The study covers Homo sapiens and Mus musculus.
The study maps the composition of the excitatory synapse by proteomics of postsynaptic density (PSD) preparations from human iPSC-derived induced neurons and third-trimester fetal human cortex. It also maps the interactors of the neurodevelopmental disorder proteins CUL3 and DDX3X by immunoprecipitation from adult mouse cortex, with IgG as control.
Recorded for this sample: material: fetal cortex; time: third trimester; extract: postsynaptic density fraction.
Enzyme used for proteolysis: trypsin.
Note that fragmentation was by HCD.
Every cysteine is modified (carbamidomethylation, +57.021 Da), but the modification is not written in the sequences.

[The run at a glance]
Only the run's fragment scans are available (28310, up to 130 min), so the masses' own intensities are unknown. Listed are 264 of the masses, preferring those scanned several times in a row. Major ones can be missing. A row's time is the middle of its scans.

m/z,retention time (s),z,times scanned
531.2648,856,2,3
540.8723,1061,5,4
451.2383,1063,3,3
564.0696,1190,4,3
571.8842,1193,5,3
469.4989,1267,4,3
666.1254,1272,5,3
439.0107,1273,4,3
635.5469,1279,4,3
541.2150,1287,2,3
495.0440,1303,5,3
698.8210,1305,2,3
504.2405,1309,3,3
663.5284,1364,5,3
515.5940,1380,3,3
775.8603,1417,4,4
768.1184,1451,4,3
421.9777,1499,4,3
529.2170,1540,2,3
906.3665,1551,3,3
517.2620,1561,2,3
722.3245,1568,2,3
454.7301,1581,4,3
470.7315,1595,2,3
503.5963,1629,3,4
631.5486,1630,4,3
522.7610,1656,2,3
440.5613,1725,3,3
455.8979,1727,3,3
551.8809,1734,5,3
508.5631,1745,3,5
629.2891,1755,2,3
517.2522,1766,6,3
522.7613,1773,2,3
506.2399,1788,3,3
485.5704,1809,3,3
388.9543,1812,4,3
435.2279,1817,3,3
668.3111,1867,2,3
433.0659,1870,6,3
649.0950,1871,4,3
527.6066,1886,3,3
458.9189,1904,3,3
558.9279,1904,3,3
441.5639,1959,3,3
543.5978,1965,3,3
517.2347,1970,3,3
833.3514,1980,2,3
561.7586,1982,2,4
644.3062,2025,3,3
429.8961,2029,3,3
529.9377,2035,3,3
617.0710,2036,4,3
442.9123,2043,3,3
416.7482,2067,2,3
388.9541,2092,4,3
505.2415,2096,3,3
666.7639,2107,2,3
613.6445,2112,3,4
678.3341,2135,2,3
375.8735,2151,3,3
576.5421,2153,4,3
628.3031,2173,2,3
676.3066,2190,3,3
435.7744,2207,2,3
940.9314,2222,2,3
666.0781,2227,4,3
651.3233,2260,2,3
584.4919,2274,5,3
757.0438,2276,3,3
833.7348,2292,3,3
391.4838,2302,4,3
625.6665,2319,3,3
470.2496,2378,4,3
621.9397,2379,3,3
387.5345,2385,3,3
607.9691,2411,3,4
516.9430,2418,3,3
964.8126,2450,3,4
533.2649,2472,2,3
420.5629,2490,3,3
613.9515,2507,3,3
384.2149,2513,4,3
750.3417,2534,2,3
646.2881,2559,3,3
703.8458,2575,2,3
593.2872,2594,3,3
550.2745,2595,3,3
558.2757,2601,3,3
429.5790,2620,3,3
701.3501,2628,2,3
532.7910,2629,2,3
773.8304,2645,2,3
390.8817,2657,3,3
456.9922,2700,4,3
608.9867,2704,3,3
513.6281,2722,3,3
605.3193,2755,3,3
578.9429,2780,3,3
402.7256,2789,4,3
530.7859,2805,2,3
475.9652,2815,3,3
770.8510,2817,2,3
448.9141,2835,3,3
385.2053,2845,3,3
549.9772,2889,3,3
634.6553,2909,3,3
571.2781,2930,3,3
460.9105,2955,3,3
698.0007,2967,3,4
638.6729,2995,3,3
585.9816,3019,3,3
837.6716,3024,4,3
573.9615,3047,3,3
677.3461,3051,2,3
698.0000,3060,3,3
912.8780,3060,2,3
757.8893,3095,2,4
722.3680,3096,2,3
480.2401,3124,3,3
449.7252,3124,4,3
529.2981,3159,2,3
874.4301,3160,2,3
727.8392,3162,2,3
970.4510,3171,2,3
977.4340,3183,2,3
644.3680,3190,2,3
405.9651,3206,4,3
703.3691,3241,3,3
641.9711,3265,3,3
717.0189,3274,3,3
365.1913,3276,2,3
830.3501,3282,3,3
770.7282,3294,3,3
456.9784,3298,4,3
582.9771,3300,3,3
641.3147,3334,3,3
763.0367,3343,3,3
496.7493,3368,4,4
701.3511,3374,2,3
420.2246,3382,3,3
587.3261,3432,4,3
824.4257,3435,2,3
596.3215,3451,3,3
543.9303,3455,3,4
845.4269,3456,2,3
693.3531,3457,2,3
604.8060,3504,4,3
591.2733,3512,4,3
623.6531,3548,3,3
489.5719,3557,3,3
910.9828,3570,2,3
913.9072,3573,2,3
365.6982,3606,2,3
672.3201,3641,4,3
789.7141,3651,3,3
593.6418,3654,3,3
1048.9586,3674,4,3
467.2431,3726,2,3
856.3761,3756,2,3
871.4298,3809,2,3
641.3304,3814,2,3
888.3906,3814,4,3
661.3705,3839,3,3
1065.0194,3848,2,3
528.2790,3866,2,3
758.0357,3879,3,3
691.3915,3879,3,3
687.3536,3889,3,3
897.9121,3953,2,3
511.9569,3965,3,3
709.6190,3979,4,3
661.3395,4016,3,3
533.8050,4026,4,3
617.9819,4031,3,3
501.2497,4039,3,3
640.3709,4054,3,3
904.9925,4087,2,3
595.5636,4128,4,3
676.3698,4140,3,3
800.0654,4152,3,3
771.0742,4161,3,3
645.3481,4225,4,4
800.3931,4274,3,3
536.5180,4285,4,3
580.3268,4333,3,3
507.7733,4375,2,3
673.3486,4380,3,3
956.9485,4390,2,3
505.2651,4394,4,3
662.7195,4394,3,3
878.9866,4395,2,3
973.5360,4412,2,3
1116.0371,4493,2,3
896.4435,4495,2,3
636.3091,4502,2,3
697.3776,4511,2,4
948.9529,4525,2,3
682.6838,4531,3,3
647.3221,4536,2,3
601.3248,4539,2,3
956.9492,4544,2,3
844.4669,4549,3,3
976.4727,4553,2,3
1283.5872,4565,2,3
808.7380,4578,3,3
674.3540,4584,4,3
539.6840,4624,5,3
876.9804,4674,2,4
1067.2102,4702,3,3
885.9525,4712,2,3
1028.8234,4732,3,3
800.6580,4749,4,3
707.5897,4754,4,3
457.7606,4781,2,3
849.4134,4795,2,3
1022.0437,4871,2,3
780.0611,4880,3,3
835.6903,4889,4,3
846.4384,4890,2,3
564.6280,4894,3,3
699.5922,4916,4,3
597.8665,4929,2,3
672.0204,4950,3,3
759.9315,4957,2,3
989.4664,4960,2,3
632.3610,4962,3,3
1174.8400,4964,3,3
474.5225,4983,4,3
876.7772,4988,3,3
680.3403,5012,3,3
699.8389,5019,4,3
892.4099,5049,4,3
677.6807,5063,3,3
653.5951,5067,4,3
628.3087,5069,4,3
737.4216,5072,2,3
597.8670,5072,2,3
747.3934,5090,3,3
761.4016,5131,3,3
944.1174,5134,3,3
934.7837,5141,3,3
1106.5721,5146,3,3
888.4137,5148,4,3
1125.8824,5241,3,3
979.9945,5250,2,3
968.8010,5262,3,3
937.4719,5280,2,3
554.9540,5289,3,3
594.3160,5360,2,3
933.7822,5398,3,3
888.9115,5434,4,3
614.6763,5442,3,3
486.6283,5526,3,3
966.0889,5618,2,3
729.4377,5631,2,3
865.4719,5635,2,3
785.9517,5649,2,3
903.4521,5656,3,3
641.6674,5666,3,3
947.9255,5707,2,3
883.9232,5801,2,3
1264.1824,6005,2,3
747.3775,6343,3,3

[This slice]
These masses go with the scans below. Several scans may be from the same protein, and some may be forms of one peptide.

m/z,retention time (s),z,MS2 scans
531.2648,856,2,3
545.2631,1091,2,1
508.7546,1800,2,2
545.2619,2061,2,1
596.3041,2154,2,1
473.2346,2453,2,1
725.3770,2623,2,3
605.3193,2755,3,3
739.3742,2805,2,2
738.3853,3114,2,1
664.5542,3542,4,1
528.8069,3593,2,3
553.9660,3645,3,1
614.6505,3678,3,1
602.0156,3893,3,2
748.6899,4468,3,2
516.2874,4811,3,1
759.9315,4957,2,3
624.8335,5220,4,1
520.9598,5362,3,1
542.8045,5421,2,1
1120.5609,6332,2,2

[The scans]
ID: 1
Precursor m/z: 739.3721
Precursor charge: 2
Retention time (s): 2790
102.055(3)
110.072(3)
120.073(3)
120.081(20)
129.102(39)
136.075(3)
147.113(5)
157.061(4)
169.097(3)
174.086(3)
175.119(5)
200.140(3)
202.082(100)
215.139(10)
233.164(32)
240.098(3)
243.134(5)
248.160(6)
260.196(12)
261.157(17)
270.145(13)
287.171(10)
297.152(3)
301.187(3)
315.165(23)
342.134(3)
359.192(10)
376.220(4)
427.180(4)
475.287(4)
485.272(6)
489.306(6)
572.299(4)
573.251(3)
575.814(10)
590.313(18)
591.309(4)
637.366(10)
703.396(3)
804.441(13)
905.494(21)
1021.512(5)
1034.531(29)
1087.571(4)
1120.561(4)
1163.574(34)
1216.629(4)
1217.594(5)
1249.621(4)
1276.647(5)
Labelled peaks: 260.20 y2, 475.29 y4, 590.31 y5, 703.40 y6, 804.44 y7, 905.49 y8, 1034.53 y9, 1163.57 y10, 1276.65 y11, 202.08 b2, 315.17 b3, 573.25 b5, 572.30 y5-H2O, 297.15 b3-H2O, 427.18 b4-NH3, 174.09 a2, 287.17 a3, 215.14 int. TI, 243.13 int. IE, 102.06 Imm-E
Proposed peptide: SNIEETTIS[Formyl]SQKI
How sure: 80%
Runners-up: SNIEETTISS[Formyl]QKI 10%
These differ only in where the modification sits.
Protein: Alpha-internexin (INA, Q16352)

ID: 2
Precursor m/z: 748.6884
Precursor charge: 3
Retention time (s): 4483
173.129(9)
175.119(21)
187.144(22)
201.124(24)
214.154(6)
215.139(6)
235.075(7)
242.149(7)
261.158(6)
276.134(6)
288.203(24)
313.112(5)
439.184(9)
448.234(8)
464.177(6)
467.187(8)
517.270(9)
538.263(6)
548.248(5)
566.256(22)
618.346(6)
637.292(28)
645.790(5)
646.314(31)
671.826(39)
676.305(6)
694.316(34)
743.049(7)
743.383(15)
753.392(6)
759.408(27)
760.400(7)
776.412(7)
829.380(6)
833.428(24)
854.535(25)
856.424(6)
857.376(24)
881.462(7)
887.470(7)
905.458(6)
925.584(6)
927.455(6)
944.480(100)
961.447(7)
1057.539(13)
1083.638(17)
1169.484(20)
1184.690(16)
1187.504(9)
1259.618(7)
Labelled peaks: 175.12 y1, 288.20 y2, 517.27 y4, 646.31 y5, 944.48 y8, 1259.62 y11, 467.19 b4, 566.26 b5, 637.29 b6, 694.32 b7, 857.38 b8, 1187.50 b11, 927.46 y8-NH3, 548.25 b5-H2O, 676.31 b7-H2O, 1169.48 b11-H2O, 538.26 a5, 829.38 a8, 173.13 int. SI-CO, 201.12 int. SI, 214.15 int. QL-CO, 242.15 int. QL, 464.18 int. GYQD
Proposed peptide: [Acetyl]-HSAEVAGYQDSIGQLENDLR
How sure: 85%
Protein: Alpha-internexin (INA, Q16352)

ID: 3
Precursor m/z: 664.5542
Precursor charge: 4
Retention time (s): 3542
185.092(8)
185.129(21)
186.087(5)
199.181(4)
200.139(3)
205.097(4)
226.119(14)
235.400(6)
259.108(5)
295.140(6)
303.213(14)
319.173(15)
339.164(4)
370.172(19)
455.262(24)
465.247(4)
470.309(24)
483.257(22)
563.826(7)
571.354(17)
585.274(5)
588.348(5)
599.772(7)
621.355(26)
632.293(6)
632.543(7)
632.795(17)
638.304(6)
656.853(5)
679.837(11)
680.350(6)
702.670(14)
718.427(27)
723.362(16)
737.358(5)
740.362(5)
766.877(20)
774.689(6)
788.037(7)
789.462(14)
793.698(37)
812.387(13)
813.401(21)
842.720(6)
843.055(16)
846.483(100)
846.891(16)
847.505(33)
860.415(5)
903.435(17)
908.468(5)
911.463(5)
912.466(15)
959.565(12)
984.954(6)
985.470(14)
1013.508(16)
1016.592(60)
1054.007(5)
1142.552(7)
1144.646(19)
Labelled peaks: 319.17 y3, 737.36 y7, 723.36 y13++, 766.88 y14++, 846.89 y15++, 903.44 y16++, 702.67 y18+++, 774.69 y20+++, 793.70 y21+++, 842.72 y22+++, 632.29 y22++++, 259.11 b2-H2O, 632.54 y22++++ iso1, 632.80 y22++++ iso2, 843.06 y22+++ iso1
Proposed peptide: [Acetyl]-SFGSEHYLCSSSSYRKVFGDGSR
How sure: 99%
Protein: Alpha-internexin (INA, Q16352)
Looks chimeric with: SPQGLGAFTPVVR (2+), giving 185.09 b2, 370.17 b4, 470.31 y4, 483.26 b5, 571.35 y5, 718.43 y6, 789.46 y7, 846.48 y8, 959.57 y9, 1016.59 y10, 1144.65 y11

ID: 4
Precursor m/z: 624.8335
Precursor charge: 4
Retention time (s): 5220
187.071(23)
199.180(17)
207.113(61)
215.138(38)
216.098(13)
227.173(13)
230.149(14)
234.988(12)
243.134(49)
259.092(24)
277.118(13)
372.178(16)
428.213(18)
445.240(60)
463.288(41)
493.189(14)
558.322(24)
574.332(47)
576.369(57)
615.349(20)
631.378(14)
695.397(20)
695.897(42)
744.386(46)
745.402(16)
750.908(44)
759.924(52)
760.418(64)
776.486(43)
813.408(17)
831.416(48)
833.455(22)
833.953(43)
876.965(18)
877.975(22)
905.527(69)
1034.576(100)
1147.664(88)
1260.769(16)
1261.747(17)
Labelled peaks: 463.29 y4, 576.37 y5, 776.49 y7, 905.53 y8, 1034.58 y9, 1147.66 y10, 574.33 y10++, 695.40 y12++, 759.92 y13++, 833.46 y14++, 876.97 y15++, 230.15 b2, 445.24 b4, 558.32 b5, 615.35 b6, 744.39 b7, 831.42 b8, 750.91 y13-H2O++, 428.21 b4-NH3, 813.41 b8-H2O, 187.07 int. GE, 199.18 int. IL-CO, 215.14 int. EI-CO, 216.10 int. SQ, 227.17 int. IL, 243.13 int. EI, 259.09 int. EE, 277.12 int. FE, 372.18 int. EEI, 493.19 int. ESFE, 833.95 y14++ iso1
Proposed peptide: KTSQIGESFEEILEETVISTKK
How sure: 99%
Protein: Alpha-internexin (INA, Q16352)

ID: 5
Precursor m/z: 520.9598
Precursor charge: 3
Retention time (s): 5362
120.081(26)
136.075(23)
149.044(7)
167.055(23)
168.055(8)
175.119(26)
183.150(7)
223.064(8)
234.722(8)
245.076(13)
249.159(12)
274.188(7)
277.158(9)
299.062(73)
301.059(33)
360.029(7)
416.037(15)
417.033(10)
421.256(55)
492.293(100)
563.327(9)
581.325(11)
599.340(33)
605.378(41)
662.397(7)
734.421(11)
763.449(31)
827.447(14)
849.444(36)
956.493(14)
Labelled peaks: 175.12 y1, 274.19 y2, 421.26 y3, 492.29 y4, 605.38 y5, 734.42 y6, 849.44 y7, 599.34 b5, 827.45 b7, 956.49 b8, 581.33 b5-H2O, 245.08 int. DE, 120.08 Imm-F
Proposed peptide: [Acetyl]-KVESLLDELAFVR
How sure: 85%
Protein: Alpha-internexin (INA, Q16352)

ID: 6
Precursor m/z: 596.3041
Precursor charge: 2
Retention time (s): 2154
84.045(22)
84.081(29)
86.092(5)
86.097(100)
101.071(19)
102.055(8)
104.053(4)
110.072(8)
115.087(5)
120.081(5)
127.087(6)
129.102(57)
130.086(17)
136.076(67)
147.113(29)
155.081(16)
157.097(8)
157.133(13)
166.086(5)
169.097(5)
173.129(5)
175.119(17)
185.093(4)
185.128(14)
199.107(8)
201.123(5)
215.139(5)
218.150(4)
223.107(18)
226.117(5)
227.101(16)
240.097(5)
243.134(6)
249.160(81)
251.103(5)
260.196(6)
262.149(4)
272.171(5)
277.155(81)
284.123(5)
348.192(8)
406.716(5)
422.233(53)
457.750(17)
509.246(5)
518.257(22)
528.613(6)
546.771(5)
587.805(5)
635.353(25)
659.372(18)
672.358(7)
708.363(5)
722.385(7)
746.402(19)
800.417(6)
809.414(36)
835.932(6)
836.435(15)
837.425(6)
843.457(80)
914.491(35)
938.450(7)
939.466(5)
Labelled peaks: 175.12 y1, 262.15 y2, 635.35 y5, 722.39 y6, 809.41 y7, 938.45 y8, 518.26 y9++, 546.77 y10++, 157.10 b2, 509.25 y9-H2O++, 129.10 a2, 284.12 int. GPE, 84.05 Imm-E-H2O, 86.10 Imm-L/I, 102.06 Imm-E, 136.08 Imm-Y
Proposed peptide: VGPESSPYLSR
How sure: 99%
Protein: PDZ domain-containing protein 4 (PDZD4, Q76G19)
Looks chimeric with: YLAPSGPSGTLK (2+), giving 147.11 y1, 260.20 y2, 277.16 b2, 348.19 b3, 659.37 y7, 746.40 y8, 843.46 y9, 914.49 y10

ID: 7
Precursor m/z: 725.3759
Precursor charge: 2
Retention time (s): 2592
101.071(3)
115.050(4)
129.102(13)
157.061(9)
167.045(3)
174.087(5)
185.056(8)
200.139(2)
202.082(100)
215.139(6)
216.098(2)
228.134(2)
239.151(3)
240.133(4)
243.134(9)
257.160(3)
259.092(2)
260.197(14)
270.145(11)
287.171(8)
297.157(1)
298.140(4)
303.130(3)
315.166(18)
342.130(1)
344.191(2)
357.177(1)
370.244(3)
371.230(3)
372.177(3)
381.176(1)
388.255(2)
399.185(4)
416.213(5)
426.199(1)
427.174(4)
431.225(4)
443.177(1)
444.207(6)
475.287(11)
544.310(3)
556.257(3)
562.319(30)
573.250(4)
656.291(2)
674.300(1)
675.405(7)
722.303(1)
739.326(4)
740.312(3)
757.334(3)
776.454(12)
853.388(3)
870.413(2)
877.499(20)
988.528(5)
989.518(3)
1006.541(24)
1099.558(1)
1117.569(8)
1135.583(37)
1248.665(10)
Labelled peaks: 260.20 y2, 388.26 y3, 475.29 y4, 562.32 y5, 675.41 y6, 776.45 y7, 877.50 y8, 1006.54 y9, 1135.58 y10, 1248.67 y11, 202.08 b2, 315.17 b3, 444.21 b4, 573.25 b5, 674.30 b6, 370.24 y3-H2O, 371.23 y3-NH3, 544.31 y5-H2O, 988.53 y9-H2O, 989.52 y9-NH3, 1117.57 y10-H2O, 185.06 b2-NH3, 297.16 b3-H2O, 298.14 b3-NH3, 426.20 b4-H2O, 656.29 b6-H2O, 757.33 b7-H2O, 870.41 b8-H2O, 174.09 a2, 287.17 a3, 416.21 a4, 200.14 int. NI-CO, 215.14 int. TI, 216.10 int. SQ, 228.13 int. NI, 243.13 int. IE, 257.16 int. QK, 259.09 int. EE, 303.13 int. SSQ, 344.19 int. SQK, 357.18 int. NIE, 372.18 int. IEE, 431.23 int. SSQK, 101.07 Imm-Q
Proposed peptide: SNIEETTISSQKI
How sure: 99%
Protein: Alpha-internexin (INA, Q16352)

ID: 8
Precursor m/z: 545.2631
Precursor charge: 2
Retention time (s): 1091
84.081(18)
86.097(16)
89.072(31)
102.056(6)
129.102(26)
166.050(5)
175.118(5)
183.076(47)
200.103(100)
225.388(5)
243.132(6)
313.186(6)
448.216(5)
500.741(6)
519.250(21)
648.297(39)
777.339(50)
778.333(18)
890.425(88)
Labelled peaks: 175.12 y1, 448.22 y4, 519.25 y5, 648.30 y6, 777.34 y7, 890.43 y8, 200.10 b2, 313.19 b3, 500.74 y9-H2O++, 183.08 b2-NH3, 243.13 int. LE, 86.10 Imm-L/I, 102.06 Imm-E
Proposed peptide: AQLEEAS[Formyl]SAR
How sure: 45%
Runners-up: AQLEEASS[Formyl]AR 45%
These differ only in where the modification sits.
Protein: Alpha-internexin (INA, Q16352)

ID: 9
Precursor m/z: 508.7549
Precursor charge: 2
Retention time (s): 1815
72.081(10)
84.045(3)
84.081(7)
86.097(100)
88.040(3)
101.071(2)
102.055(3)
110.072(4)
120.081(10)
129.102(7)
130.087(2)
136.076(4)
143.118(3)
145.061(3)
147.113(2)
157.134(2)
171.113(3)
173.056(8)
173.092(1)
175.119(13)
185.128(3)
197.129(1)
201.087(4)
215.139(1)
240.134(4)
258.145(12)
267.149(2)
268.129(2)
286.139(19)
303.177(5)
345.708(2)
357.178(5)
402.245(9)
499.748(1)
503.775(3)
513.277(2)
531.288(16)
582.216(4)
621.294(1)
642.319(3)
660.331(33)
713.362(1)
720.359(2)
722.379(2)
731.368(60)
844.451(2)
Labelled peaks: 175.12 y1, 303.18 y2, 402.25 y3, 531.29 y4, 660.33 y5, 731.37 y6, 844.45 y7, 173.06 b2, 286.14 b3, 357.18 b4, 513.28 y4-H2O, 642.32 y5-H2O, 713.36 y6-H2O, 268.13 b3-H2O, 88.04 a1, 145.06 a2, 258.15 a3, 499.75 parent-H2O++, 143.12 int. GL-CO, 157.13 int. LA-CO, 171.11 int. GL, 173.09 int. AE-CO, 185.13 int. LA, 201.09 int. AE, 72.08 Imm-V, 84.05 Imm-E-H2O, 86.10 Imm-L/I, 101.07 Imm-Q, 102.06 Imm-E
Proposed peptide: DGLAEEVQR
How sure: 99%
Protein: Alpha-internexin (INA, Q16352)

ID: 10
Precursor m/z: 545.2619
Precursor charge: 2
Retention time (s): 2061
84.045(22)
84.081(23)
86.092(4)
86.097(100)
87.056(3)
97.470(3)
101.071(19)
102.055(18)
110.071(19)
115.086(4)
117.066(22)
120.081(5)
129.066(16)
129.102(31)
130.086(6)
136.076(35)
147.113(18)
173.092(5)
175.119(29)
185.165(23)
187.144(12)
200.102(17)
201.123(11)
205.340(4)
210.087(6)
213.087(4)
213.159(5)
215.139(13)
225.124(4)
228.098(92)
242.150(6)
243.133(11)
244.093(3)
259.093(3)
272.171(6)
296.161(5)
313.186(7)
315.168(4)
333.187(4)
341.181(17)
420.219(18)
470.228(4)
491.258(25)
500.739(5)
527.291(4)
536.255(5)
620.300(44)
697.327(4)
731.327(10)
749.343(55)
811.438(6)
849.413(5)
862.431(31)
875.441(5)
Labelled peaks: 175.12 y1, 333.19 y3, 420.22 y4, 491.26 y5, 620.30 y6, 749.34 y7, 862.43 y8, 228.10 b2, 341.18 b3, 470.23 b4, 731.33 y7-H2O, 210.09 b2-H2O, 200.10 a2, 313.19 a3, 536.26 parent-H2O++, 215.14 int. LE-CO, 225.12 int. LE-H2O, 242.15 int. QL, 243.13 int. LE, 259.09 int. EE, 84.05 Imm-E-H2O, 86.10 Imm-L/I, 101.07 Imm-Q, 102.06 Imm-E
Proposed peptide: [Formyl]-AQLEEASSAR
How sure: 90%
Protein: Alpha-internexin (INA, Q16352)

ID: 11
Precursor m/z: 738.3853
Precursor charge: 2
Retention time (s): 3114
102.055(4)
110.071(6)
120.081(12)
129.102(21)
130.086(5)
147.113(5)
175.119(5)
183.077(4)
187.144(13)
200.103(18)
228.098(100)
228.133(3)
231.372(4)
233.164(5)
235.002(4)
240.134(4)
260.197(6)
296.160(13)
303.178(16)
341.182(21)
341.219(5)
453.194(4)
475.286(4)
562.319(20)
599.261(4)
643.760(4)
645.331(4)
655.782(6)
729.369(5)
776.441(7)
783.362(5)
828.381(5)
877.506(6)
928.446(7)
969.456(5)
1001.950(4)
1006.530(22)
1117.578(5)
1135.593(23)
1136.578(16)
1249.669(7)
Against scan 7, this peptide measures about 26.02 Da heavier. Recurring here: scan 7's y2, y4, y5, y7, y8, y9 and y10. Moved by the same mass: that scan's b2 to 228.10, b3 to 341.18, b5 to 599.26.
Labelled peaks: 260.20 y2, 475.29 y4, 562.32 y5, 776.44 y7, 877.51 y8, 1006.53 y9, 1135.59 y10, 228.10 b2, 341.18 b3, 599.26 b5, 1117.58 y10-H2O, 453.19 b4-NH3, 783.36 b7-H2O, 200.10 a2, 729.37 parent-H2O++, 228.13 int. NI, 102.06 Imm-E
Proposed peptide: [Delta:H(2)C(2)]-SNIEETTISSQKI
How sure: 85%
Protein: Alpha-internexin (INA, Q16352)

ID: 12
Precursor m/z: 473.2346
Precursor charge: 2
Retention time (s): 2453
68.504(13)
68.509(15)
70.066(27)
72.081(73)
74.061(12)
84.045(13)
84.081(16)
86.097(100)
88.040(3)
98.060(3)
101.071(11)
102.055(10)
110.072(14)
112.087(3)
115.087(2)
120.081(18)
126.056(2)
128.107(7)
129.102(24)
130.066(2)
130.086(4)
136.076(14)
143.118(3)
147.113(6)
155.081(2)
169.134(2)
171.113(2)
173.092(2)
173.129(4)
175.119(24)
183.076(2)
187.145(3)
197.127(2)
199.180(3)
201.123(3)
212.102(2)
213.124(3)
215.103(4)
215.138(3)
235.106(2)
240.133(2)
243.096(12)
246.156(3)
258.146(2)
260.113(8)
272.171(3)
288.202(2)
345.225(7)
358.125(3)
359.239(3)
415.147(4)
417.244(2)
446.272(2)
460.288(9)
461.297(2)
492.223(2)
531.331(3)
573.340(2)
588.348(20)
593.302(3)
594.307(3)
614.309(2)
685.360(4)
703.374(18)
Labelled peaks: 175.12 y1, 246.16 y2, 359.24 y3, 460.29 y4, 531.33 y5, 588.35 y6, 703.37 y7, 243.10 b2, 358.13 b3, 415.15 b4, 685.36 y7-H2O, 215.10 a2, 155.08 int. AT-H2O, 173.09 int. AT, 187.15 int. TL-CO, 197.13 int. TL-H2O, 215.14 int. TL, 72.08 Imm-V, 74.06 Imm-T, 86.10 Imm-L/I, 88.04 Imm-D, 112.09 Imm-R-NH3
Proposed peptide: [Formyl]-DVDGATLAR
How sure: 85%
Protein: Alpha-internexin (INA, Q16352)

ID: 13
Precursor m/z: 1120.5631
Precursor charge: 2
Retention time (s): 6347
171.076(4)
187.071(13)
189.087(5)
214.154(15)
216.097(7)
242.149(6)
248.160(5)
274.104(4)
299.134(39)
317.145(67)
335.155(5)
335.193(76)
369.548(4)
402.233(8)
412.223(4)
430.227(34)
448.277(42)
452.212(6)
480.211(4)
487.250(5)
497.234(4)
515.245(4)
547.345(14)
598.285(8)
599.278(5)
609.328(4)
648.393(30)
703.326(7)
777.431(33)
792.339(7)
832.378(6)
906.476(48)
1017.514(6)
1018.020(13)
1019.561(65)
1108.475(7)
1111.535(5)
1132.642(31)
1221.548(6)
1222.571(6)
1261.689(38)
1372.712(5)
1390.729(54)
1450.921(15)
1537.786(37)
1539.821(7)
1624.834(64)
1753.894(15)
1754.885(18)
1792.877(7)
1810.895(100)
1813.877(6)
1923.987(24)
Labelled peaks: 248.16 y2, 335.19 y3, 448.28 y4, 547.35 y5, 648.39 y6, 777.43 y7, 906.48 y8, 1019.56 y9, 1132.64 y10, 1261.69 y11, 1390.73 y12, 1537.79 y13, 1624.83 y14, 1810.90 y16, 1923.99 y17, 189.09 b2, 317.15 b3, 430.23 b4, 487.25 b5, 703.33 b7, 1108.48 b10, 1372.71 y12-H2O, 1017.51 y18-H2O++, 1018.02 y18-NH3++, 171.08 b2-H2O, 299.13 b3-H2O, 412.22 b4-H2O, 598.29 b6-H2O, 832.38 b8-H2O, 402.23 a4, 187.07 int. GE, 214.15 int. QI-CO, 216.10 int. SQ, 242.15 int. QI, 274.10 int. GES
Proposed peptide: TSQIGESFEEILEETVISTK
How sure: 99%
Protein: Alpha-internexin (INA, Q16352)

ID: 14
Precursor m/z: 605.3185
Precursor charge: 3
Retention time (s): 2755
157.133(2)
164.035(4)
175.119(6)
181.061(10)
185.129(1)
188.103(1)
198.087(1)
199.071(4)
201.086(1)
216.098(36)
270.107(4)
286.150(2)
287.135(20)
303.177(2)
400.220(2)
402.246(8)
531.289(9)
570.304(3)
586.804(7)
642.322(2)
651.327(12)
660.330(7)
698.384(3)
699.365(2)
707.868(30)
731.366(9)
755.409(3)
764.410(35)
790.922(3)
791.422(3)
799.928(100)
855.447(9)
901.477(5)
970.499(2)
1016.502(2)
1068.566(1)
Relative to scan 9, the neutral mass is about 797.44 Da heavier. The peaks in common include scan 9's y1, y2, y3, y4, y5 and y6. Moved by the same mass: scan 9's b2 to 970.50 (b9 here).
Labelled peaks: 175.12 y1, 303.18 y2, 402.25 y3, 531.29 y4, 660.33 y5, 731.37 y6, 901.48 y8, 1016.50 y9, 586.80 y10++, 651.33 y11++, 707.87 y12++, 764.41 y13++, 799.93 y14++, 216.10 b2, 287.14 b3, 400.22 b4, 970.50 b9, 286.15 y2-NH3, 755.41 y13-H2O++, 790.92 y14-H2O++, 791.42 y14-NH3++, 855.45 y15-NH3++, 198.09 b2-H2O, 199.07 b2-NH3, 270.11 b3-NH3, 188.10 a2, 157.13 int. AL-CO, 185.13 int. AL, 201.09 int. AE
Proposed peptide: SQALLERDGLAEEVQR
How sure: 99%
Protein: Alpha-internexin (INA, Q16352)

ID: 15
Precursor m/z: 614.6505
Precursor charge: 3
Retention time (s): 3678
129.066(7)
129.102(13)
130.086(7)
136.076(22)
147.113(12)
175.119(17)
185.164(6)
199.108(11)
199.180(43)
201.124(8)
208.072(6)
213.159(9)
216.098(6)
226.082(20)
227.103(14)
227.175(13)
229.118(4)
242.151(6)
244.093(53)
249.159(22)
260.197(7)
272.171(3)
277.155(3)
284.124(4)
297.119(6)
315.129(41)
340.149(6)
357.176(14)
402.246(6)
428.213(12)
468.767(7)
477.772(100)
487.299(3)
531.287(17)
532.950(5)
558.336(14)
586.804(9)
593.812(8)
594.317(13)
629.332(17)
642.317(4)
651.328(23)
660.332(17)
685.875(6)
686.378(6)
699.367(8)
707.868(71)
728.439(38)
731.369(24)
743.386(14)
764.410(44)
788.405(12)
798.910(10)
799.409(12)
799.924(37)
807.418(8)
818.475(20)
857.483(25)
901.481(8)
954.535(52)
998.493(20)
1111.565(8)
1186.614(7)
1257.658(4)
Labelled peaks: 175.12 y1, 402.25 y3, 531.29 y4, 660.33 y5, 731.37 y6, 901.48 y8, 586.80 y10++, 651.33 y11++, 707.87 y12++, 764.41 y13++, 799.92 y14++, 244.09 b2, 315.13 b3, 428.21 b4, 998.49 b9, 1111.57 b10, 642.32 y5-H2O, 226.08 b2-H2O, 297.12 b3-H2O, 216.10 a2, 199.18 int. LL-CO, 201.12 int. EV-CO, 227.18 int. LL, 229.12 int. EV, 242.15 int. GLA, 357.18 int. EVQ
Proposed peptide: [Formyl]-SQALLERDGLAEEVQR
How sure: 45%
Runners-up: S[Formyl]QALLERDGLAEEVQR 40%
These differ only in where the modification sits.
Protein: Alpha-internexin (INA, Q16352)

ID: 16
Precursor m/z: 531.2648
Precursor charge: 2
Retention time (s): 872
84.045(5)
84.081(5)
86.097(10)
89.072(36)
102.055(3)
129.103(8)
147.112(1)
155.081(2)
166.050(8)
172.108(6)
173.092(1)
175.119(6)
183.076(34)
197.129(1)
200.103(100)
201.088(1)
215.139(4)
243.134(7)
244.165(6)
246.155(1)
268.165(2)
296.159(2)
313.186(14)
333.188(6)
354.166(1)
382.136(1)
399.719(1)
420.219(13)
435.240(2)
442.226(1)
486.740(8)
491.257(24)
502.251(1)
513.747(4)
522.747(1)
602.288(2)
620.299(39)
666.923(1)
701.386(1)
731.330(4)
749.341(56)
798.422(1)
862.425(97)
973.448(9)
Against scan 10, this peptide measures about 27.99 Da lighter. Shared peaks include that scan's y1, y3, y4, y5, y6, y7 and y8. Shifted by that mass: scan 10's b2 to 200.10, b3 to 313.19, b4 to 442.23.
Labelled peaks: 175.12 y1, 246.16 y2, 333.19 y3, 420.22 y4, 491.26 y5, 620.30 y6, 749.34 y7, 862.43 y8, 200.10 b2, 313.19 b3, 442.23 b4, 602.29 y6-H2O, 731.33 y7-H2O, 973.45 y9-NH3, 486.74 y9-H2O++, 183.08 b2-NH3, 296.16 b3-NH3, 172.11 a2, 522.75 parent-NH3++, 173.09 int. EA-CO, 201.09 int. EA, 215.14 int. LE-CO, 243.13 int. LE, 84.05 Imm-E-H2O, 86.10 Imm-L/I, 102.06 Imm-E
Proposed peptide: AQLEEASSAR
How sure: 99%
Protein: Alpha-internexin (INA, Q16352)

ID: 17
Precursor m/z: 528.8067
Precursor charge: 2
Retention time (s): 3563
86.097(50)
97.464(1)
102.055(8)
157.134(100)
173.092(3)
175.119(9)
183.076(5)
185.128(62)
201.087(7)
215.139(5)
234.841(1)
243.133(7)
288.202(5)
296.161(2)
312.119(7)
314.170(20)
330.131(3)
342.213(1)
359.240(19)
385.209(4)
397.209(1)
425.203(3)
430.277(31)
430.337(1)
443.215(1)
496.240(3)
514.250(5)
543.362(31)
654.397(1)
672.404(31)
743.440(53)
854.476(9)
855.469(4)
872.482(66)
Labelled peaks: 175.12 y1, 288.20 y2, 359.24 y3, 430.28 y4, 543.36 y5, 672.40 y6, 743.44 y7, 872.48 y8, 185.13 b2, 314.17 b3, 385.21 b4, 514.25 b5, 342.21 y3-NH3, 654.40 y6-H2O, 854.48 y8-H2O, 296.16 b3-H2O, 496.24 b5-H2O, 157.13 a2, 173.09 int. EA-CO, 183.08 int. EA-H2O, 201.09 int. EA, 215.14 int. LE-CO, 243.13 int. LE, 312.12 int. EAE-H2O, 330.13 int. EAE, 443.22 int. LEAE, 86.10 Imm-L/I, 102.06 Imm-E
Proposed peptide: ALEAELAALR
How sure: 99%
Protein: Alpha-internexin (INA, Q16352)

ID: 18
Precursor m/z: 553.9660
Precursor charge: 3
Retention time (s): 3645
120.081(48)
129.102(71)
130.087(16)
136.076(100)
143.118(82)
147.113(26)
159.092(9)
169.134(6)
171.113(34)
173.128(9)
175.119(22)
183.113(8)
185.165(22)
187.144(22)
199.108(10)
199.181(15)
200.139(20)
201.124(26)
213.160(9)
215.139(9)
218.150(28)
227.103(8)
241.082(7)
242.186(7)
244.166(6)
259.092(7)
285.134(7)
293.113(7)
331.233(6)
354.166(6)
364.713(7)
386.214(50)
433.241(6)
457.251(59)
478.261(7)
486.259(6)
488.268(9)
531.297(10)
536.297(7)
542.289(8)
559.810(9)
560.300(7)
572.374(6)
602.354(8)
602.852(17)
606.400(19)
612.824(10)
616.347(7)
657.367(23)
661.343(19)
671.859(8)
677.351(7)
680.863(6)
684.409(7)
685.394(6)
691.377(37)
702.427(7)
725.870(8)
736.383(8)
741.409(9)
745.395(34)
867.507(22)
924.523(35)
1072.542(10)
Labelled peaks: 175.12 y1, 386.21 y4, 457.25 y5, 657.37 y7, 867.51 y9, 924.52 y10, 531.30 y11++, 559.81 y12++, 616.35 y13++, 680.86 y14++, 745.40 y15++, 171.11 b2, 542.29 b5, 671.86 y14-H2O++, 736.38 y15-H2O++, 1072.54 b11-H2O, 143.12 a2
Proposed peptide: GLEELGHGPLSLAGGPR
How sure: 99%
Protein: PDZ domain-containing protein 4 (PDZD4, Q76G19)

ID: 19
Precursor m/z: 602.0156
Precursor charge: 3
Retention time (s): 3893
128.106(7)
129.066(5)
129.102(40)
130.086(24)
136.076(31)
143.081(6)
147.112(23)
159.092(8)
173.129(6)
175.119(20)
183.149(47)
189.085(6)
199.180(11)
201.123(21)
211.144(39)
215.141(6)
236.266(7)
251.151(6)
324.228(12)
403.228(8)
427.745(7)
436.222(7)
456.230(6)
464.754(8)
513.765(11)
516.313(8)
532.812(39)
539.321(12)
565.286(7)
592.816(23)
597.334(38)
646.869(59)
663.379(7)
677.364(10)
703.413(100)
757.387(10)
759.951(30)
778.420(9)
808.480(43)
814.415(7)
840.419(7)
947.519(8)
Labelled peaks: 175.12 y1, 427.75 y7++, 532.81 y9++, 597.33 y10++, 646.87 y11++, 703.41 y12++, 759.95 y13++, 808.48 y14++, 539.32 y14+++, 189.09 b2, 183.15 int. PL-CO, 211.14 int. PL, 324.23 int. PLL
Proposed peptide: STPLLVEPLPESPLRR
How sure: 99%
Protein: PDZ domain-containing protein 4 (PDZD4, Q76G19)

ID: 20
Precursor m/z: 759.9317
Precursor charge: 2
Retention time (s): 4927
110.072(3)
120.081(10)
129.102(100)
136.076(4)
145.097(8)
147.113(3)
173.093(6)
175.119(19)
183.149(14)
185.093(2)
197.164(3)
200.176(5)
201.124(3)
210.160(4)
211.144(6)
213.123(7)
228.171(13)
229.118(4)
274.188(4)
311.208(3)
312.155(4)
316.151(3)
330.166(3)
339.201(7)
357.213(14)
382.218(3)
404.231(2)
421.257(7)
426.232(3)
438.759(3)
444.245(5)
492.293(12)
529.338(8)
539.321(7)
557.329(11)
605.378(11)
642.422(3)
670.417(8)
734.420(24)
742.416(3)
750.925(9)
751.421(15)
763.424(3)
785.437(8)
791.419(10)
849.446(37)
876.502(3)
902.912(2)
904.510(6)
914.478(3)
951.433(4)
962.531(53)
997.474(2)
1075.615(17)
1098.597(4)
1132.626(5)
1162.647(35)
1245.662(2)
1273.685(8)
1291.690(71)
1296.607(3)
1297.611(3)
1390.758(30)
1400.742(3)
Relative to scan 5, this peptide measures about 42.01 Da lighter. Recurring here: that scan's y1, y2, y3, y4, y5, y6 and y7. Shifted by that mass: that scan's b5 to 557.33, b7 to 785.44, b8 to 914.48.
Labelled peaks: 175.12 y1, 274.19 y2, 421.26 y3, 492.29 y4, 605.38 y5, 734.42 y6, 849.45 y7, 962.53 y8, 1075.62 y9, 1162.65 y10, 1291.69 y11, 1390.76 y12, 228.17 b2, 357.21 b3, 444.25 b4, 557.33 b5, 670.42 b6, 785.44 b7, 914.48 b8, 1098.60 b10, 1245.66 b11, 404.23 y3-NH3, 1273.69 y11-H2O, 210.16 b2-H2O, 211.14 b2-NH3, 339.20 b3-H2O, 426.23 b4-H2O, 539.32 b5-H2O, 200.18 a2, 529.34 a5, 642.42 a6, 750.93 parent-H2O++, 751.42 parent-NH3++, 201.12 int. SL, 229.12 int. VE, 312.16 int. ESL-H2O, 316.15 int. VES, 330.17 int. ESL, 120.08 Imm-F
Proposed peptide: KVESLLDELAFVR
How sure: 99%
Protein: Alpha-internexin (INA, Q16352)

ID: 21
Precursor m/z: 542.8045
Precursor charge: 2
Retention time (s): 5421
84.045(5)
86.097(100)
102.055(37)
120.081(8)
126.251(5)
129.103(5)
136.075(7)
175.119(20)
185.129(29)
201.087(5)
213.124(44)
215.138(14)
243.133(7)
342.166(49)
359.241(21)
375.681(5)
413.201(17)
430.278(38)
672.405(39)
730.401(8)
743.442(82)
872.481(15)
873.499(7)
Relative to scan 17, this peptide measures about 28.00 Da heavier. The peaks in common include scan 17's y1, y3, y4, y6, y7 and y8. Shifted by that mass: that scan's b2 to 213.12, b3 to 342.17, b4 to 413.20.
Labelled peaks: 175.12 y1, 359.24 y3, 430.28 y4, 672.41 y6, 743.44 y7, 872.48 y8, 213.12 b2, 342.17 b3, 413.20 b4, 185.13 a2, 201.09 int. EA, 215.14 int. LE-CO, 243.13 int. LE, 84.05 Imm-E-H2O, 86.10 Imm-L/I, 102.06 Imm-E
Proposed peptide: [Formyl]-ALEAELAALR
How sure: 90%
Protein: Alpha-internexin (INA, Q16352)

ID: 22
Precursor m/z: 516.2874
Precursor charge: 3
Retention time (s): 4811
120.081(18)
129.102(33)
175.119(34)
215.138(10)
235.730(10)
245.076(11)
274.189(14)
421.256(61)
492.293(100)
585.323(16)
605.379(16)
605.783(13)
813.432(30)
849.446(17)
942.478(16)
Compared with scan 20, this peptide measures about 27.99 Da heavier. Recurring here: scan 20's y1, y2, y3, y4, y5 and y7. Shifted by that mass: that scan's b5 to 585.32, b7 to 813.43, b8 to 942.48.
Labelled peaks: 175.12 y1, 274.19 y2, 421.26 y3, 492.29 y4, 605.38 y5, 849.45 y7, 585.32 b5, 813.43 b7, 942.48 b8, 245.08 int. ES[Formyl], 120.08 Imm-F
Proposed peptide: KVES[Formyl]LLDELAFVR
How sure: 60%
Runners-up: [Formyl]-KVESLLDELAFVR 25%
These differ only in where the modification sits.
Protein: Alpha-internexin (INA, Q16352)

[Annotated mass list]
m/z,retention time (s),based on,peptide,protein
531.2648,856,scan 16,AQLEEASSAR,INA
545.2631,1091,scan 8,AQLEEAS[Formyl]SAR (site uncertain),INA
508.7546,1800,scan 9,DGLAEEVQR,INA
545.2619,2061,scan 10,[Formyl]-AQLEEASSAR,INA
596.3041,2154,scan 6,VGPESSPYLSR,PDZD4
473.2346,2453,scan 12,[Formyl]-DVDGATLAR,INA
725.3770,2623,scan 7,SNIEETTISSQKI,INA
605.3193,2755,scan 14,SQALLERDGLAEEVQR,INA
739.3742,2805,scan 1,SNIEETTIS[Formyl]SQKI (site uncertain),INA
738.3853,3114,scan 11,[Delta:H(2)C(2)]-SNIEETTISSQKI,INA
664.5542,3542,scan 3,[Acetyl]-SFGSEHYLCSSSSYRKVFGDGSR,INA
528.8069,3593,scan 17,ALEAELAALR,INA
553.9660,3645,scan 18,GLEELGHGPLSLAGGPR,PDZD4
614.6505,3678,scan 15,[Formyl]-SQALLERDGLAEEVQR (site uncertain),INA
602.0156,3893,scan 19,STPLLVEPLPESPLRR,PDZD4
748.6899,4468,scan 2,[Acetyl]-HSAEVAGYQDSIGQLENDLR,INA
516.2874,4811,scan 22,KVES[Formyl]LLDELAFVR (site uncertain),INA
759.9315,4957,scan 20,KVESLLDELAFVR,INA
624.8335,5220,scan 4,KTSQIGESFEEILEETVISTKK,INA
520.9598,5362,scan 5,[Acetyl]-KVESLLDELAFVR,INA
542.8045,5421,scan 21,[Formyl]-ALEAELAALR,INA
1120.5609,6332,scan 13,TSQIGESFEEILEETVISTK,INA

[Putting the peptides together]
- Scans 1, 2, 3, 4, 5, 7, 8, 9, 10, 11, 12, 13, 14, 15, 16, 17, 20, 21 and 22: 11 peptides of Alpha-internexin (INA, Q16352). These scans cover residues 2-24, 121-130, 152-177, 202-210, 216-228, 347-366, 462-483 and 487-499 of its 499 residues.
- Scans 6, 18 and 19: 3 peptides of PDZ domain-containing protein 4 (PDZD4, Q76G19). These scans cover residues 479-494, 559-569 and 592-608 of its 769 residues.